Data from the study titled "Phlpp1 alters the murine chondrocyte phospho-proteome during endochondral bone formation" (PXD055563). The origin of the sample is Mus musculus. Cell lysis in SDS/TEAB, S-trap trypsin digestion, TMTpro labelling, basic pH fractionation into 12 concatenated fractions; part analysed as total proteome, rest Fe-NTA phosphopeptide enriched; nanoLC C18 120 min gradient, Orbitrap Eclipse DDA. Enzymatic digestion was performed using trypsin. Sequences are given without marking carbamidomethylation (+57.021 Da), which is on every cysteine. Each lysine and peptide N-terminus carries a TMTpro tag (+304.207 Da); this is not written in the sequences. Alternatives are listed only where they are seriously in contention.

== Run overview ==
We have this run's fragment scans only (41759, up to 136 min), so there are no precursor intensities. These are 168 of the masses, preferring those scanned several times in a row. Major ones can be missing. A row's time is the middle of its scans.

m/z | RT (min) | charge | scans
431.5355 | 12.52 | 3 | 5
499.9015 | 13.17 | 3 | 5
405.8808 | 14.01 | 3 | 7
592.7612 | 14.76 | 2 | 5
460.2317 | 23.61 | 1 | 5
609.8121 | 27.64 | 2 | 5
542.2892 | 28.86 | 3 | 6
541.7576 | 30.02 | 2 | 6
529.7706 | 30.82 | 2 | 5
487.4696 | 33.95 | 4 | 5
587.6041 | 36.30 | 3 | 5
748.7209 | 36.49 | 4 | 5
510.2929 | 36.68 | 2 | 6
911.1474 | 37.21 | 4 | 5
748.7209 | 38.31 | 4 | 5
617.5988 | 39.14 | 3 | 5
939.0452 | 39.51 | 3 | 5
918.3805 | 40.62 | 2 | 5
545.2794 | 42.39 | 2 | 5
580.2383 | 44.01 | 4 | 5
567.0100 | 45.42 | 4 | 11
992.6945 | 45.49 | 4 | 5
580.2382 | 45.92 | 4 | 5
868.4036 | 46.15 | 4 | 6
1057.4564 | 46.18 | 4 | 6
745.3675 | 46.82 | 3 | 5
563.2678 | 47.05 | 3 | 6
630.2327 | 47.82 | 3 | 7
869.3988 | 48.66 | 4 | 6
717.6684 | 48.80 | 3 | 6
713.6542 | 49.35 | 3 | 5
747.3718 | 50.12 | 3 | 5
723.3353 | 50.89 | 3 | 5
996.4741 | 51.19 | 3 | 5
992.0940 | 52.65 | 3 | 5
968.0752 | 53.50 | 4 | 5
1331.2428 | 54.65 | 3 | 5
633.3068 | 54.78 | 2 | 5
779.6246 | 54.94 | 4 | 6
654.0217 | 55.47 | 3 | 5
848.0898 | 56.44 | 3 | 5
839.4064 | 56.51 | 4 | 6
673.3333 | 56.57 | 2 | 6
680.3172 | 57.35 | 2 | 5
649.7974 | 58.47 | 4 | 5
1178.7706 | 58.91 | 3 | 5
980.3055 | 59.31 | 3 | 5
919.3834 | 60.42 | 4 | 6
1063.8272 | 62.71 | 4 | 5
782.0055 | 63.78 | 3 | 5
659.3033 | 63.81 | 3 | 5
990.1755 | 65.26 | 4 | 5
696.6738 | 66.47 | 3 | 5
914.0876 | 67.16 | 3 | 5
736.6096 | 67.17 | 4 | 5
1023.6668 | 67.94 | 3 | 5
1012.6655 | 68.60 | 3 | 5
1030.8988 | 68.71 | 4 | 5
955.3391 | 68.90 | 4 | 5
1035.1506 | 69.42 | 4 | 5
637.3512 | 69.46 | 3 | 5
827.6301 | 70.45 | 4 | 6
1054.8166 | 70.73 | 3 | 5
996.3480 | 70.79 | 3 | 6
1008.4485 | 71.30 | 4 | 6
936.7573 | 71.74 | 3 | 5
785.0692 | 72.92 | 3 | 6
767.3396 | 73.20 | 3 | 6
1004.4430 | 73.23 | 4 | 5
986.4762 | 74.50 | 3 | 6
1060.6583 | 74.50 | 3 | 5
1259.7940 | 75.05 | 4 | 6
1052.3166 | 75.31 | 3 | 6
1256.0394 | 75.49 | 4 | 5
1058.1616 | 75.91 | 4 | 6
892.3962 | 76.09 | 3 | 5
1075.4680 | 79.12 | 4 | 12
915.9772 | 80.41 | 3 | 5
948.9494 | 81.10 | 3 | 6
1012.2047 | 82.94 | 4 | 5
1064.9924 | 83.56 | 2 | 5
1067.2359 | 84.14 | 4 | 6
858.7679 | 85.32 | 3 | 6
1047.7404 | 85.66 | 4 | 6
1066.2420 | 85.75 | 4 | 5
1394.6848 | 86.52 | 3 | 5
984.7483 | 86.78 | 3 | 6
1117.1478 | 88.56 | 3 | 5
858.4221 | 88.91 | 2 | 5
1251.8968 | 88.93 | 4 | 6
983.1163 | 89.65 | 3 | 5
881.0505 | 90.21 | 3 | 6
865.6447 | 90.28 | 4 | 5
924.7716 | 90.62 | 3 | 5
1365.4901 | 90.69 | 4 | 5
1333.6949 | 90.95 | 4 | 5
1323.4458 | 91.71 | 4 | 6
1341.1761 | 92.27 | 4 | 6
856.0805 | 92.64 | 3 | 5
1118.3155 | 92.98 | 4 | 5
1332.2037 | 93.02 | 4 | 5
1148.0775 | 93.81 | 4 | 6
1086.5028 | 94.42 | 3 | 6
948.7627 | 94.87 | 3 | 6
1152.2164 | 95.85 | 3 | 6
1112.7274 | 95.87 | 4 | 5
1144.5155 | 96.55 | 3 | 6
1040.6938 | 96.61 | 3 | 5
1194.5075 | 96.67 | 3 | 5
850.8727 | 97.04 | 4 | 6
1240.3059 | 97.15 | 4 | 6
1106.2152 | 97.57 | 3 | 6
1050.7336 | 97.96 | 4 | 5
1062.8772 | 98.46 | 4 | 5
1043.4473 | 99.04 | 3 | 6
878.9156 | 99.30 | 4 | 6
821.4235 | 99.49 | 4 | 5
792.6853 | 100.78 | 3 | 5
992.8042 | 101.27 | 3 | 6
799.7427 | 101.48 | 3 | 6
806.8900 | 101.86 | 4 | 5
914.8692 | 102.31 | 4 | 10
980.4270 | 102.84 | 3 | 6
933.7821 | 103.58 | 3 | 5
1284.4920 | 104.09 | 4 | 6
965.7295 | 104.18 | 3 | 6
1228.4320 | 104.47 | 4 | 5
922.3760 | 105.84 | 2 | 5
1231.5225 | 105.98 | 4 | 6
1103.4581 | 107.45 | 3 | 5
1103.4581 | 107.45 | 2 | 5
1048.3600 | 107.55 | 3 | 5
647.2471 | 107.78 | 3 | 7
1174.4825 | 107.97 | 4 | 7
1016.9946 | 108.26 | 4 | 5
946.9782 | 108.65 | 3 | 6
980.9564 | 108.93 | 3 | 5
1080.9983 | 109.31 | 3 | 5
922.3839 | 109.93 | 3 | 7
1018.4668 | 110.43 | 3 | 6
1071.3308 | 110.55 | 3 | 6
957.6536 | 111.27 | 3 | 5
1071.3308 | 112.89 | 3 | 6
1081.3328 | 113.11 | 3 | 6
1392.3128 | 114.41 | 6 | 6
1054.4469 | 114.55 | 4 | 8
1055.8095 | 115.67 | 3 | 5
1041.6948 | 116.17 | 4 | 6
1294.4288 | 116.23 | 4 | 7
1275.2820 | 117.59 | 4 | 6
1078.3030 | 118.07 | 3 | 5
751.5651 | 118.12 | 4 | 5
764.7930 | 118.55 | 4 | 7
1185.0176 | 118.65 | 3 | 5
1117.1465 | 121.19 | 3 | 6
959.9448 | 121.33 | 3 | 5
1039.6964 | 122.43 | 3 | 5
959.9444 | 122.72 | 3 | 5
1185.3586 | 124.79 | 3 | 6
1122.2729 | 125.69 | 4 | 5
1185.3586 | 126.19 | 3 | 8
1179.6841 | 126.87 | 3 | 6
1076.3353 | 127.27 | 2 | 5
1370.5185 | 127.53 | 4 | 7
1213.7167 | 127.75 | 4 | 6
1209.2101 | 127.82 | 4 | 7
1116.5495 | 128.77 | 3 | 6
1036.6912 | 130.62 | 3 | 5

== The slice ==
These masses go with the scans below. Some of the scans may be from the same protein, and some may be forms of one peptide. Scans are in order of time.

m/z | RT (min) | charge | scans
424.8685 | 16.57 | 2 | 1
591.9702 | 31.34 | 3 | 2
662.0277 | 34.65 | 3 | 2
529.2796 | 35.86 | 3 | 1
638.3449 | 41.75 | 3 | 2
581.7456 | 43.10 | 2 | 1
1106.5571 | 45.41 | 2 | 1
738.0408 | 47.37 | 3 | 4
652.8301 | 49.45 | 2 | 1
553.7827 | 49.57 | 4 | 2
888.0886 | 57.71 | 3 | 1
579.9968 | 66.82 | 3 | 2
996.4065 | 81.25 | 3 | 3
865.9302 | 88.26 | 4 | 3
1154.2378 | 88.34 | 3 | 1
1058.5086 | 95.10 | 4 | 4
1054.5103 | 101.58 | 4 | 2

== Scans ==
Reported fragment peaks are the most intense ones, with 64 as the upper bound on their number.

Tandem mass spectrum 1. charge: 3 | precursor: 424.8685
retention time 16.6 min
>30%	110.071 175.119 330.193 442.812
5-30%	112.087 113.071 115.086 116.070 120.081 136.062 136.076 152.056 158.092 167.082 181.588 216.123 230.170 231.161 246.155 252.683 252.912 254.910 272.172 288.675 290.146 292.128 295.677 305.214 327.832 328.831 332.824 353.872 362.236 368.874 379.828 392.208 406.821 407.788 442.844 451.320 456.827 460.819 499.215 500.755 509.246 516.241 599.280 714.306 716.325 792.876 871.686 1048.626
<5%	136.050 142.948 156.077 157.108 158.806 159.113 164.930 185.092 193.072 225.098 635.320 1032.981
Sequence: RDT[Phospho]PEDR (near certain)
Protein: Proteasome assembly chaperone 1 (Psmg1, Q9JK23)
Fragment ions: 112.087: imm(R-NH3), 157.108: y1-H2O, 158.092: y1-NH3, 175.119: y1, 231.161: b1^2, 288.675: b2^2, 290.146: y2, 305.214: tag ion, 330.193: b3-H3PO4^2, 392.208: precursor-H3PO4^3, 499.215: y4-NH3, 500.755: b6-H3PO4^2, 516.241: y4, 599.280: y5-H3PO4, 714.306: y6-H3PO4

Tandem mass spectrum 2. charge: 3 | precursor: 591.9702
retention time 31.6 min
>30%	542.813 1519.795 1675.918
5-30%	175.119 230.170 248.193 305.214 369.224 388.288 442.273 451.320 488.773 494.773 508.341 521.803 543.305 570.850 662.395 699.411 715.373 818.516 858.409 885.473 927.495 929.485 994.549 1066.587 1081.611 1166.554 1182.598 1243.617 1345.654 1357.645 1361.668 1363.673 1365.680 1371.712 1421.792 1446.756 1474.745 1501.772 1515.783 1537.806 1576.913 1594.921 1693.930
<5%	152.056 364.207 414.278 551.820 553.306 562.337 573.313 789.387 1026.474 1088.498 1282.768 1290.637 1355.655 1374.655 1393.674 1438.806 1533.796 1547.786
Sequence: HMSES[Phospho]PNRK (very likely)
Protein: Peptidyl-prolyl cis-trans isomerase G (Ppig, A2AR02)
Fragment ions: 305.214: tag ion, 414.278: a1, 442.273: b1, 451.320: y1, 573.313: b2, 789.387: b4, 818.516: y4, 858.409: b5-H3PO4

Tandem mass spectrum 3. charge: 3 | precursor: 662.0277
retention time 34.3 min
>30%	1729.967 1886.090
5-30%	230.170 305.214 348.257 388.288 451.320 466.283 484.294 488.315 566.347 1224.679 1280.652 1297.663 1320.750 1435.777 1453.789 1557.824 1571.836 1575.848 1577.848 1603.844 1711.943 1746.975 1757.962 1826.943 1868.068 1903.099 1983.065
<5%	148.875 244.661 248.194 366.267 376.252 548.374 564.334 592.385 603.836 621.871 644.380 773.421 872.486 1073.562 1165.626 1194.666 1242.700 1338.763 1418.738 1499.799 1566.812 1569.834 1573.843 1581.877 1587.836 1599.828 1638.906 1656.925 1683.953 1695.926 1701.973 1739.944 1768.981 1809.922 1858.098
Sequence: RNS[Phospho]EKDDK (very likely)
Protein: Peptidyl-prolyl cis-trans isomerase G (Ppig, A2AR02)
Fragment ions: 305.214: tag ion, 451.320: y1, 566.347: y2, 621.871: y5^2, 644.380: b3-H3PO4, 773.421: b4-H3PO4, 1242.700: y5, 1320.750: b6-H3PO4, 1418.738: b6, 1435.777: b7-H3PO4

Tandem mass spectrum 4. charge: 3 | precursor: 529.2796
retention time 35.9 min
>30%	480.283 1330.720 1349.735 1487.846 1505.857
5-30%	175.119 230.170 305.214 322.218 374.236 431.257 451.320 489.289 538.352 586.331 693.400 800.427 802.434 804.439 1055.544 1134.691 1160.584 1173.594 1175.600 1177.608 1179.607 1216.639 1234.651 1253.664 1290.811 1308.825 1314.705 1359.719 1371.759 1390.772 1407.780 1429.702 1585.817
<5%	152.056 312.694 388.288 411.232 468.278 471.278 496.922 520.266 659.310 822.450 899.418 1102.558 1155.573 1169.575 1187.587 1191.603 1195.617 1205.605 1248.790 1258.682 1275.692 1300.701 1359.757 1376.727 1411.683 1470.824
Sequence: YRS[Phospho]QESK (very likely) or YRSQES[Phospho]K (long shot)
Too few site-determining ions to place the modification firmly.
Protein: Peptidyl-prolyl cis-trans isomerase G (Ppig, A2AR02)
Fragment ions for the first candidate: 305.214: tag ion, 312.694: b2^2, 411.232: b4-H3PO4^2, 451.320: y1, 468.278: b1, 538.352: y2, 693.400: b3-H3PO4, 1585.817: precursor

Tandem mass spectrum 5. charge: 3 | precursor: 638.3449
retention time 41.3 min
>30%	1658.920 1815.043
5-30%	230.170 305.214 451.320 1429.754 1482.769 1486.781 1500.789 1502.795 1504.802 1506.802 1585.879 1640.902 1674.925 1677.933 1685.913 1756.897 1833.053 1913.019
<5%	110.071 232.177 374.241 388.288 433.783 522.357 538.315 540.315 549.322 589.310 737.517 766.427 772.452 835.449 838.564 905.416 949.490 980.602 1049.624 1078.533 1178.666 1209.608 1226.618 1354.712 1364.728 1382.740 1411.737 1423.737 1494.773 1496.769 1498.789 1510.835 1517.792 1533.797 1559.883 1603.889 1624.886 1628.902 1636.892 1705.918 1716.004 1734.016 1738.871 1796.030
Sequence: KENS[Phospho]EGEK (very likely)
Protein: Peptidyl-prolyl cis-trans isomerase G (Ppig, A2AR02)
Fragment ions: 305.214: tag ion, 433.783: b2^2, 451.320: y1, 737.517: b1, 766.427: y4, 835.449: y5-H3PO4, 838.564: a2, 949.490: y6-H3PO4, 980.602: b3, 1049.624: b4-H3PO4, 1078.533: y7-H3PO4, 1178.666: b5-H3PO4, 1364.728: b7-H3PO4, 1913.019: precursor

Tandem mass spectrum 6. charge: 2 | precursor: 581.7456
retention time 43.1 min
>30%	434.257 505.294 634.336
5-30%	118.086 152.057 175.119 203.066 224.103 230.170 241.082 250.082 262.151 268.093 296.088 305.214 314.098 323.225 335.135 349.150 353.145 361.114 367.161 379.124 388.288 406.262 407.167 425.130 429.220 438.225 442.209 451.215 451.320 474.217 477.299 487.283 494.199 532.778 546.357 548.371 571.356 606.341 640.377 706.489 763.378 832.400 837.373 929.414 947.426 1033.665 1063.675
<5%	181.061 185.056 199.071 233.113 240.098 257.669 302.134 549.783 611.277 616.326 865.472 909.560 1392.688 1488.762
Sequence: EAEES[Phospho]DV (near certain)
Protein: MAP7 domain-containing protein 3 (Map7d3, A2AEY4)
Fragment ions: 118.086: y1, 233.113: y2, 302.134: y3-H3PO4, 305.214: tag ion, 406.262: a1, 434.257: b1, 477.299: a2, 487.283: b2-H2O, 505.294: b2, 606.341: a3, 616.326: b3-H2O, 634.336: b3, 763.378: b4, 832.400: b5-H3PO4, 947.426: b6-H3PO4

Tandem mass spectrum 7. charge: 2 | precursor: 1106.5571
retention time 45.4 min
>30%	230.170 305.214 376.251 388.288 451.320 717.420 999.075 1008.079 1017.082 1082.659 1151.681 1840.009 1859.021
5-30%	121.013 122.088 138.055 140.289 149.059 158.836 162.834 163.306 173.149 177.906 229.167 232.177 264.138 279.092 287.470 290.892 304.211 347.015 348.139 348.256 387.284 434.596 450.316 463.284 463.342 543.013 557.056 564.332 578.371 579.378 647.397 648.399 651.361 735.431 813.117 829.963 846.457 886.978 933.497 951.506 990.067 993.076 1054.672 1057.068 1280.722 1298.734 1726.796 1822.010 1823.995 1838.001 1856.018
Sequence: ASTS[Phospho]KSESS[Phospho]QK (toss-up) or ASTSKS[Phospho]ESS[Phospho]QK (long shot)
Too few site-determining ions to place the modification firmly.
Protein: Small ribosomal subunit protein eS6 (Rps6, P62754)
Fragment ions for the first candidate: 305.214: tag ion, 348.256: a1, 376.251: b1, 451.320: y1, 463.284: b2, 564.332: b3, 579.378: y2, 648.399: y3-H3PO4, 735.431: y4-H3PO4, 951.506: y6-H3PO4

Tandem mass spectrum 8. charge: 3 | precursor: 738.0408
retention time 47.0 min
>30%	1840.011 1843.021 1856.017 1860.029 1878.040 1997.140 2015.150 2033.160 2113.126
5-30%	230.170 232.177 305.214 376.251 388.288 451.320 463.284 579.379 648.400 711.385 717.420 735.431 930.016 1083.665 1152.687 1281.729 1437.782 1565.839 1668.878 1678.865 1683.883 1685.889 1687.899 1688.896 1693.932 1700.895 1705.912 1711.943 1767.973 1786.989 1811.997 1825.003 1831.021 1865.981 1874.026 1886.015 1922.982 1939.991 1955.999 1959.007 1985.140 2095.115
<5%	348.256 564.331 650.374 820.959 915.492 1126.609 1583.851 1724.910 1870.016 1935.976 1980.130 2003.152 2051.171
Sequence: ASTSKS[Phospho]ESS[Phospho]QK (long shot) or ASTSKSES[Phospho]S[Phospho]QK (long shot) or ASTSKS[Phospho]ES[Phospho]SQK (long shot)
Too few site-determining ions to place the modification firmly.
Protein: Small ribosomal subunit protein eS6 (Rps6, P62754)
Fragment ions for the first candidate: 305.214: tag ion, 348.256: a1, 376.251: b1, 451.320: y1, 463.284: b2, 564.331: b3, 579.379: y2, 648.400: y3-H3PO4, 735.431: y4-H3PO4, 1083.665: b5, 1152.687: b6-H3PO4, 1281.729: b7-H3PO4

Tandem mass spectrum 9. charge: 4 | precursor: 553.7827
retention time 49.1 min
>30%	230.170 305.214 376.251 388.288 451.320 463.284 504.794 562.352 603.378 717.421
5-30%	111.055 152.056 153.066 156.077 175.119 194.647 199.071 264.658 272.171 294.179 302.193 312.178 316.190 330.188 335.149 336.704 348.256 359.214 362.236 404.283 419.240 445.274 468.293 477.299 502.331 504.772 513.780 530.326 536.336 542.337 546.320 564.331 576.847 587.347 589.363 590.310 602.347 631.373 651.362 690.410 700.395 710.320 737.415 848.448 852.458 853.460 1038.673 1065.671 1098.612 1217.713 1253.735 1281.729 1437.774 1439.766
Sequence: ASTSKS[Phospho]ES[Phospho]SQK (toss-up) or ASTSKS[Phospho]ESS[Phospho]QK (long shot)
Too few site-determining ions to place the modification firmly.
Protein: Small ribosomal subunit protein eS6 (Rps6, P62754)
Fragment ions for the first candidate: 305.214: tag ion, 348.256: a1, 376.251: b1, 445.274: b2-H2O, 451.320: y1, 463.284: b2, 536.336: a3, 542.337: b5^2, 546.320: b3-H2O, 562.352: y2-NH3, 564.331: b3, 576.847: b6-H3PO4^2, 651.362: b4, 1281.729: b7-H3PO4

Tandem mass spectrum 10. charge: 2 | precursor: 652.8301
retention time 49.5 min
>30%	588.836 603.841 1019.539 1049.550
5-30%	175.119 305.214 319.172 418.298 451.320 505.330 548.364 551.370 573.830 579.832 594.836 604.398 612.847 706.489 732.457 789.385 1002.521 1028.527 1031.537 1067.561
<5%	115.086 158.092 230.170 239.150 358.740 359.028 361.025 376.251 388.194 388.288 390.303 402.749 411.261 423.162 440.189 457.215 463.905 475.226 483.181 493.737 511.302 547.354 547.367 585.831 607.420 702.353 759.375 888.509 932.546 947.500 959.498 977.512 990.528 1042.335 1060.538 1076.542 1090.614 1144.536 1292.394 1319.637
Sequence: LSVQSS[Phospho]GSR (likely) or LSVQS[Phospho]SGSR (long shot)
Too few site-determining ions to place the modification firmly.
Protein: Exocyst complex component 1 (Exoc1, Q5PPR2)
Fragment ions for the first candidate: 158.092: y1-NH3, 175.119: y1, 305.214: tag ion, 319.172: y3, 388.194: y4-H3PO4, 390.303: a1, 418.298: b1, 475.226: y5-H3PO4, 505.330: b2, 603.841: precursor-H3PO4^2, 604.398: b3, 702.353: y7-H3PO4, 732.457: b4, 789.385: y8-H3PO4, 888.509: b6-H3PO4

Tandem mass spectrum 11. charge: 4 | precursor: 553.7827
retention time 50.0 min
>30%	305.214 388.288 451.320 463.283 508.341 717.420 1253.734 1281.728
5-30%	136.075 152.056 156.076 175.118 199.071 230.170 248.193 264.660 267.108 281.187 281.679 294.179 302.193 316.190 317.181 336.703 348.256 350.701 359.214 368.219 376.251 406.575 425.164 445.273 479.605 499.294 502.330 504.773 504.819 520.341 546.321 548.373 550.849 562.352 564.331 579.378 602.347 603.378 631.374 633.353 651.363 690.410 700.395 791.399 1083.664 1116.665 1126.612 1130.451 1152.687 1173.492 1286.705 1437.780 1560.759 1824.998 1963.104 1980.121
Sequence: ASTSKS[Phospho]ESS[Phospho]QK (toss-up) or ASTSKS[Phospho]ES[Phospho]SQK (long shot)
Too few site-determining ions to place the modification firmly.
Protein: Small ribosomal subunit protein eS6 (Rps6, P62754)
Fragment ions for the first candidate: 281.679: y2-NH3^2, 305.214: tag ion, 348.256: a1, 368.219: y4-H3PO4^2, 376.251: b1, 445.273: b2-H2O, 451.320: y1, 463.283: b2, 546.321: b3-H2O, 562.352: y2-NH3, 564.331: b3, 579.378: y2, 633.353: b4-H2O, 651.363: b4, 1083.664: b5, 1152.687: b6-H3PO4, 1281.728: b7-H3PO4

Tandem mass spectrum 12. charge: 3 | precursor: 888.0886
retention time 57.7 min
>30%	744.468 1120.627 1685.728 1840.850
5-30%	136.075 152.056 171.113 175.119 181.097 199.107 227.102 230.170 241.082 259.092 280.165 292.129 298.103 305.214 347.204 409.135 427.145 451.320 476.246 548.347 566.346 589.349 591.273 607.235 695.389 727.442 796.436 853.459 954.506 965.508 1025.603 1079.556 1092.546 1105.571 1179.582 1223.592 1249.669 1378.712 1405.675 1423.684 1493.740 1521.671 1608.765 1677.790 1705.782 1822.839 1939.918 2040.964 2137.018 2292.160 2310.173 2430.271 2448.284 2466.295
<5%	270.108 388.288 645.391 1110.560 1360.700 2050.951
Sequence: SRLT[Phospho]PTTPESSS[Phospho]TGTEDK (long shot) or SRLT[Phospho]PTTPESS[Phospho]STGTEDK (long shot) or SRLTPTT[Phospho]PESSS[Phospho]TGTEDK (long shot) or SRLTPTT[Phospho]PESS[Phospho]STGTEDK (long shot)
Too few site-determining ions to place the modification firmly.
Protein: Sequestosome-1 (Sqstm1, Q64337), if the peptide is right
Fragment ions for the first candidate: 305.214: tag ion, 451.320: y1, 548.347: b2, 566.346: y2, 695.389: y3, 744.468: b4-H3PO4, 796.436: y4, 853.459: y5, 954.506: y6, 1110.560: y8-H3PO4, 1423.684: y11-H3PO4, 1521.671: y11

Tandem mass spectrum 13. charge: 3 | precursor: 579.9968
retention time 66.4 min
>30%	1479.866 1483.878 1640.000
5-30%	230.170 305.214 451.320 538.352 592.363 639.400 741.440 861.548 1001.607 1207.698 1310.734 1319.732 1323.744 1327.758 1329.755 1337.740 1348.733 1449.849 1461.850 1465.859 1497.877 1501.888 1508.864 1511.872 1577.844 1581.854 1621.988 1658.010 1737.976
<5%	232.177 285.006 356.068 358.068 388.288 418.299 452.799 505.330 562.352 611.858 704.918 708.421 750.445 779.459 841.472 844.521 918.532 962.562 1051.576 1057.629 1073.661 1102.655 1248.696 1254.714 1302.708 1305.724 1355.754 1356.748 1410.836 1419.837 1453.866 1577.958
Sequence: LSSLRAS[Phospho]TSK (very likely)
Protein: Small ribosomal subunit protein eS6 (Rps6, P62754)
Fragment ions: 305.214: tag ion, 418.299: b1, 451.320: y1, 505.330: b2, 538.352: y2, 592.363: b3, 611.858: y9-H3PO4^2, 639.400: y3, 708.421: y4-H3PO4, 779.459: y5-H3PO4, 844.521: b5-NH3, 861.548: b5, 1001.607: b7-H3PO4, 1102.655: b8-H3PO4, 1737.976: precursor

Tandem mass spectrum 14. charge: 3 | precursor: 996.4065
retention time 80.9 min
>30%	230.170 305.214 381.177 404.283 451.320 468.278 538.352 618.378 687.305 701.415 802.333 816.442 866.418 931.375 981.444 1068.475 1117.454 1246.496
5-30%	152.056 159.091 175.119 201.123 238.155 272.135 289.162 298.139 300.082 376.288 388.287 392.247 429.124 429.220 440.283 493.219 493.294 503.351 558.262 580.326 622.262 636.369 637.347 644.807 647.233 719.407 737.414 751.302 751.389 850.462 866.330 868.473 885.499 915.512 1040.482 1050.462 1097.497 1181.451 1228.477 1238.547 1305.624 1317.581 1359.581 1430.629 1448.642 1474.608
Sequence: STSGNDDSTS[Phospho]LDLEWEDEEGM[Oxidation]NR (likely) or STSGNDDST[Phospho]SLDLEWEDEEGM[Oxidation]NR (long shot)
Too few site-determining ions to place the modification firmly.
Protein: AP1AR (Ap1ar, E9PYF7)
Fragment ions for the first candidate: 159.091: imm(W), 175.119: y1, 272.135: y2-NH3, 289.162: y2, 305.214: tag ion, 392.247: b1, 429.220: y4-CH4SO, 493.219: y4, 493.294: b2, 558.262: y5-CH4SO, 580.326: b3, 622.262: y5, 637.347: b4, 647.233: y10-NH3^2, 687.305: y6-CH4SO, 751.302: y6, 751.389: b5, 802.333: y7-CH4SO, 866.330: y7, 866.418: b6, 931.375: y8-CH4SO, 981.444: b7, 1040.482: a8, 1050.462: b8-H2O, 1068.475: b8, 1117.454: y9-CH4SO, 1181.451: y9, 1238.547: b10-H3PO4, 1246.496: y10-CH4SO, 1359.581: y11-CH4SO, 1474.608: y12-CH4SO

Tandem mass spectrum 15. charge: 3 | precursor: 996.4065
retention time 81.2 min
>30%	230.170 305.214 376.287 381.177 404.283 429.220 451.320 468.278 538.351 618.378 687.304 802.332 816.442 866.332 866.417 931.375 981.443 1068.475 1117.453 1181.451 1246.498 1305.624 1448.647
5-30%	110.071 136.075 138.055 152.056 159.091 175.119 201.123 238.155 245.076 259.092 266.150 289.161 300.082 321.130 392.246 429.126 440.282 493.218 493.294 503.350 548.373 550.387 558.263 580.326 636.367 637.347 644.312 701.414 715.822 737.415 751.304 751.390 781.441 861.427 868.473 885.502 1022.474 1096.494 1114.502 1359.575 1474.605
Sequence: STSGNDDSTS[Phospho]LDLEWEDEEGM[Oxidation]NR (likely) or STSGNDDST[Phospho]SLDLEWEDEEGM[Oxidation]NR (long shot)
Too few site-determining ions to place the modification firmly.
Protein: AP1AR (Ap1ar, E9PYF7)
Fragment ions for the first candidate: 159.091: imm(W), 175.119: y1, 289.161: y2, 305.214: tag ion, 392.246: b1, 429.220: y4-CH4SO, 493.218: y4, 493.294: b2, 558.263: y5-CH4SO, 580.326: b3, 637.347: b4, 687.304: y6-CH4SO, 751.304: y6, 751.390: b5, 802.332: y7-CH4SO, 866.332: y7, 866.417: b6, 931.375: y8-CH4SO, 981.443: b7, 1068.475: b8, 1117.453: y9-CH4SO, 1181.451: y9, 1246.498: y10-CH4SO, 1359.575: y11-CH4SO, 1474.605: y12-CH4SO

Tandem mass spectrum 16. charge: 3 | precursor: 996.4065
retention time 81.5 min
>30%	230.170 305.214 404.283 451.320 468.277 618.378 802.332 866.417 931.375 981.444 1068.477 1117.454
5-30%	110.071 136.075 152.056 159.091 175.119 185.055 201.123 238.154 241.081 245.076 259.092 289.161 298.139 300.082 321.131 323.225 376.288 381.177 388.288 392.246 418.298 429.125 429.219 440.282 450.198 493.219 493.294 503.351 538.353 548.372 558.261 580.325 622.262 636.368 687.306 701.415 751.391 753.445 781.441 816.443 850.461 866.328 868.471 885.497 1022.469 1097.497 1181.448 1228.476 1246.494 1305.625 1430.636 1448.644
Sequence: STSGNDDSTS[Phospho]LDLEWEDEEGM[Oxidation]NR (toss-up) or STSGNDDST[Phospho]SLDLEWEDEEGM[Oxidation]NR (long shot)
Too few site-determining ions to place the modification firmly.
Protein: AP1AR (Ap1ar, E9PYF7)
Fragment ions for the first candidate: 159.091: imm(W), 175.119: y1, 289.161: y2, 305.214: tag ion, 392.246: b1, 429.219: y4-CH4SO, 493.219: y4, 493.294: b2, 558.261: y5-CH4SO, 580.325: b3, 622.262: y5, 687.306: y6-CH4SO, 751.391: b5, 802.332: y7-CH4SO, 866.328: y7, 866.417: b6, 931.375: y8-CH4SO, 981.444: b7, 1068.477: b8, 1117.454: y9-CH4SO, 1181.448: y9, 1246.494: y10-CH4SO

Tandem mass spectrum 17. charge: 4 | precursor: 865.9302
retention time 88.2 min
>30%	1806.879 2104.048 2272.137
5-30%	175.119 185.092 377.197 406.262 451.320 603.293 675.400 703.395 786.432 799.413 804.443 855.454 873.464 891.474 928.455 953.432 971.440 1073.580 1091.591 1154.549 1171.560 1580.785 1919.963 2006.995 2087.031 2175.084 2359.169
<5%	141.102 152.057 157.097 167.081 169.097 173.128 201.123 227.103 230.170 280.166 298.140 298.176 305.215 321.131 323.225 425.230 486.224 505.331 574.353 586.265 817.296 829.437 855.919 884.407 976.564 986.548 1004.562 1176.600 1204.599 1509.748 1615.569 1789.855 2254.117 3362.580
Sequence: TVS[Phospho]ETSLSPAPSLPEAAQRPEEPVPEAMR (very likely)
Protein: Ras-associating and dilute domain-containing protein (Radil, Q69Z89)
Fragment ions: 141.102: PA-CO internal, 157.097: SP-CO internal, 167.081: SP-H2O internal, 169.097: PA internal, 173.128: SL-CO internal, 175.119: y1, 185.092: SP internal, 201.123: SL internal, 227.103: PE internal, 280.166: LSP-H2O internal, 298.140: PEA internal, 298.176: LSP internal, 305.215: tag ion, 377.197: y3, 406.262: b1, 505.331: b2, 574.353: b3-H3PO4, 586.265: y5-NH3, 603.293: y5, 703.395: b4-H3PO4, 799.413: y7, 804.443: b5-H3PO4, 884.407: b5-H2O, 891.474: b6-H3PO4, 928.455: y8, 971.440: b6-H2O, 1004.562: b7-H3PO4, 1091.591: b8-H3PO4, 1154.549: y10, 1171.560: b8-H2O, 1509.748: y13, 1580.785: y14, 1789.855: y16-NH3, 1806.879: y16, 1919.963: y17, 2006.995: y18, 2087.031: y19-NH3, 2104.048: y19, 2175.084: y20, 2254.117: y21-H2O, 2272.137: y21, 2359.169: y22

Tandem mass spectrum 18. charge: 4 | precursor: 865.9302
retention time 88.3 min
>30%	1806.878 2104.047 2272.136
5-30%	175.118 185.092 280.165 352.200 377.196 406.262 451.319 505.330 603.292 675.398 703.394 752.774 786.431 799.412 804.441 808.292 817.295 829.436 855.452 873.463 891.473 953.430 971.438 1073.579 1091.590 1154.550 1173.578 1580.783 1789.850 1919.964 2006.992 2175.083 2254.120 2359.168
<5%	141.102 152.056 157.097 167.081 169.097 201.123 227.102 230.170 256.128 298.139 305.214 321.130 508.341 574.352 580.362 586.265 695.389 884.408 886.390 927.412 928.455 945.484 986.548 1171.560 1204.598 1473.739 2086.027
The same precursor as scan 17 and at about the same time. The peaks in common include scan 17's y14, y16, y17, y18, y19, y20, y21 and y22.
Sequence: TVS[Phospho]ETSLSPAPSLPEAAQRPEEPVPEAMR (near certain)
Protein: Ras-associating and dilute domain-containing protein (Radil, Q69Z89)
Fragment ions: 141.102: PA-CO internal, 157.097: SP-CO internal, 167.081: SP-H2O internal, 169.097: PA internal, 175.118: y1, 185.092: SP internal, 201.123: SL internal, 227.102: PE internal, 256.128: SPA internal, 298.139: PEA internal, 305.214: tag ion, 377.196: y3, 406.262: b1, 505.330: b2, 574.352: b3-H3PO4, 586.265: y5-NH3, 603.292: y5, 703.394: b4-H3PO4, 799.412: y7, 804.441: b5-H3PO4, 884.408: b5-H2O, 891.473: b6-H3PO4, 928.455: y8, 971.438: b6-H2O, 1091.590: b8-H3PO4, 1154.550: y10, 1171.560: b8-H2O, 1580.783: y14, 1789.850: y16-NH3, 1806.878: y16, 1919.964: y17, 2006.992: y18, 2086.027: y19-H2O, 2104.047: y19, 2175.083: y20, 2254.120: y21-H2O, 2272.136: y21, 2359.168: y22

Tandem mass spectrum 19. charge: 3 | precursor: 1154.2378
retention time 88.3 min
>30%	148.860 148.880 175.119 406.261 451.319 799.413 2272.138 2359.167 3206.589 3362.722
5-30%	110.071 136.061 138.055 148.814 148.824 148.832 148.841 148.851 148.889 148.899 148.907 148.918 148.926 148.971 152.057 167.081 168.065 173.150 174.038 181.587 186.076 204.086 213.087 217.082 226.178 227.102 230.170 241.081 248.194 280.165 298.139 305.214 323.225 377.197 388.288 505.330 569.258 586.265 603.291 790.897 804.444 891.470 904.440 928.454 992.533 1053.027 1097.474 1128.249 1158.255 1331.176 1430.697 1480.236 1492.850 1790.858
Sequence: TVS[Phospho]ETSLSPAPSLPEAAQRPEEPVPEAMR (long shot) or TVSETSLS[Phospho]PAPSLPEAAQRPEEPVPEAMR (long shot) or TVSET[Phospho]SLSPAPSLPEAAQRPEEPVPEAMR (long shot) or TVSETS[Phospho]LSPAPSLPEAAQRPEEPVPEAMR (long shot)
Too few site-determining ions to place the modification firmly.
Protein: Ras-associating and dilute domain-containing protein (Radil, Q69Z89)
Fragment ions for the first candidate: 175.119: y1, 298.139: PEA internal, 305.214: tag ion, 377.197: y3, 406.261: b1, 505.330: b2, 586.265: y5-NH3, 603.291: y5, 790.897: y14^2, 799.413: y7, 804.444: b5-H3PO4, 891.470: b6-H3PO4, 928.454: y8, 1331.176: b23-H3PO4^2, 2272.138: y21, 2359.167: y22

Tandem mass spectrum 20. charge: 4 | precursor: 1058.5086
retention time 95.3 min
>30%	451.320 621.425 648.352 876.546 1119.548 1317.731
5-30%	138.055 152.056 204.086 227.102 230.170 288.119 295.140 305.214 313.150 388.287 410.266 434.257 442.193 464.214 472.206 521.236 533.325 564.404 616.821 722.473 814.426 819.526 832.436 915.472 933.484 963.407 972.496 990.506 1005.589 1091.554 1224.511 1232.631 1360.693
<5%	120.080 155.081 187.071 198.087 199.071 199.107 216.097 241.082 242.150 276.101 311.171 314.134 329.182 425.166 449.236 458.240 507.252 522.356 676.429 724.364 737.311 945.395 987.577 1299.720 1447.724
Sequence: EVDPSTGELQSLQM[Oxidation]PES[Phospho]EGPSSLDPSQEGPTGLK (long shot) or EVDPSTGELQSLQM[Oxidation]PESEGPS[Phospho]SLDPSQEGPTGLK (long shot) or EVDPSTGELQSLQM[Oxidation]PESEGPSS[Phospho]LDPSQEGPTGLK (long shot)
Too few site-determining ions to place the modification firmly.
Protein: Sequestosome-1 (Sqstm1, Q64337)
Fragment ions for the first candidate: 155.081: GP internal, 187.071: GE internal, 198.087: QS-H2O internal, 199.107: PT internal, 216.097: QS internal, 227.102: PE internal, 242.150: LQ internal, 276.101: QM[Oxidation] internal, 288.119: TGE internal, 295.140: PSQ-H2O internal, 305.214: tag ion, 311.171: LQS-H2O internal, 313.150: PSQ internal, 329.182: LQS internal, 410.266: y5^2, 434.257: b1, 442.193: PSQE internal, 451.320: y1, 472.206: PSTGE internal, 533.325: b2, 564.404: y2, 621.425: y3, 648.352: b3, 722.473: y4, 814.426: b5-H2O, 819.526: y5, 832.436: b5, 876.546: y6, 915.472: b6-H2O, 933.484: b6, 972.496: b7-H2O, 987.577: y7-H2O, 990.506: b7, 1005.589: y7, 1091.554: a8, 1119.548: b8, 1232.631: b9, 1299.720: y10-H2O, 1317.731: y10, 1360.693: b10, 1447.724: b11

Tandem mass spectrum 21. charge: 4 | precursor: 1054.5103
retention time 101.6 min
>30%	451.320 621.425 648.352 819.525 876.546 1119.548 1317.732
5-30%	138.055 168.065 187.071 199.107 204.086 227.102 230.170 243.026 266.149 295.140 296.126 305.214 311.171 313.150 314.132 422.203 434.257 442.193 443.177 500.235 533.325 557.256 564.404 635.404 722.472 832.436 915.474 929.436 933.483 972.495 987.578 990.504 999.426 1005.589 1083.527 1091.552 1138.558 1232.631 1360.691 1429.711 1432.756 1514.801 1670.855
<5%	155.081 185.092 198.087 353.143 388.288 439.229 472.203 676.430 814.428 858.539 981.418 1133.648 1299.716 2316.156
Sequence: EVDPSTGELQS[Phospho]LQMPESEGPSSLDPSQEGPTGLK (likely) or EVDPSTGELQSLQMPES[Phospho]EGPSSLDPSQEGPTGLK (long shot) or EVDPSTGELQSLQMPESEGPS[Phospho]SLDPSQEGPTGLK (long shot) or EVDPSTGELQSLQMPESEGPSS[Phospho]LDPSQEGPTGLK (long shot)
Too few site-determining ions to place the modification firmly.
Protein: Sequestosome-1 (Sqstm1, Q64337)
Fragment ions for the first candidate: 155.081: GP internal, 185.092: PS internal, 187.071: GE internal, 199.107: PT internal, 227.102: PE internal, 295.140: PSQ-H2O internal, 296.126: PES-H2O internal, 305.214: tag ion, 313.150: PSQ internal, 314.132: PES internal, 434.257: b1, 442.193: PSQE internal, 443.177: PESE internal, 451.320: y1, 472.203: PSTGE internal, 500.235: PSSLD internal, 533.325: b2, 564.404: y2, 621.425: y3, 648.352: b3, 722.472: y4, 814.428: b5-H2O, 819.525: y5, 832.436: b5, 858.539: y6-H2O, 876.546: y6, 915.474: b6-H2O, 933.483: b6, 972.495: b7-H2O, 987.578: y7-H2O, 990.504: b7, 1005.589: y7, 1091.552: a8, 1119.548: b8, 1133.648: y8, 1232.631: b9, 1299.716: y10-H2O, 1317.732: y10, 1360.691: b10, 1429.711: b11-H3PO4, 1432.756: y11, 1670.855: b13-H3PO4, 2316.156: y20

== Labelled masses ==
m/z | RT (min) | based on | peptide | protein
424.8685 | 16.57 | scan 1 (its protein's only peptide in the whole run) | RDT[Phospho]PEDR | Psmg1 (rests on one peptide)
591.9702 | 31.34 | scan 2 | HMSES[Phospho]PNRK | Ppig
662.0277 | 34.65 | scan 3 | RNS[Phospho]EKDDK | Ppig
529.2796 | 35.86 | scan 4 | YRS[Phospho]QESK (site uncertain) | Ppig
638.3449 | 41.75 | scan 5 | KENS[Phospho]EGEK | Ppig
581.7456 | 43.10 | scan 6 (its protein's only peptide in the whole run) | EAEES[Phospho]DV | Map7d3 (rests on one peptide)
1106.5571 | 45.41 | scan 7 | ASTS[Phospho]KSESS[Phospho]QK (site uncertain) | Rps6
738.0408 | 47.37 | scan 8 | ASTSKS[Phospho]ESS[Phospho]QK (site uncertain) | Rps6
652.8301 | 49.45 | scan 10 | LSVQSS[Phospho]GSR (site uncertain) | Exoc1
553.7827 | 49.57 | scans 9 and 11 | ASTSKS[Phospho]ESS[Phospho]QK (site uncertain) | Rps6
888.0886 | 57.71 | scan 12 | SRLT[Phospho]PTTPESSS[Phospho]TGTEDK (only a guess) | Sqstm1, if the peptide is right
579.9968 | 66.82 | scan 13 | LSSLRAS[Phospho]TSK | Rps6
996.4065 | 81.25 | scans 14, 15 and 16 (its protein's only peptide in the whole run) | STSGNDDSTS[Phospho]LDLEWEDEEGM[Oxidation]NR (site uncertain) | Ap1ar (rests on one peptide)
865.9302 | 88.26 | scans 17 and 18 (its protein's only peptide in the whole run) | TVS[Phospho]ETSLSPAPSLPEAAQRPEEPVPEAMR | Radil (rests on one peptide)
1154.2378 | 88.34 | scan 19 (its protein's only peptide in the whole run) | TVS[Phospho]ETSLSPAPSLPEAAQRPEEPVPEAMR (site uncertain) | Radil (rests on one peptide)
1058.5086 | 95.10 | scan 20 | EVDPSTGELQSLQM[Oxidation]PES[Phospho]EGPSSLDPSQEGPTGLK (site uncertain) | Sqstm1
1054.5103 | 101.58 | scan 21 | EVDPSTGELQS[Phospho]LQMPESEGPSSLDPSQEGPTGLK (site uncertain) | Sqstm1

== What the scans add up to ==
- Scans 2, 3, 4 and 5: 4 peptides of Peptidyl-prolyl cis-trans isomerase G (Ppig, A2AR02). These scans cover residues 409-417, 438-445, 642-648 and 653-660 of its 752 residues.
- Scans 7, 8, 9, 11 and 13: 2 peptides of Small ribosomal subunit protein eS6 (Rps6, P62754). These scans cover residues 234-249 of its 249 residues.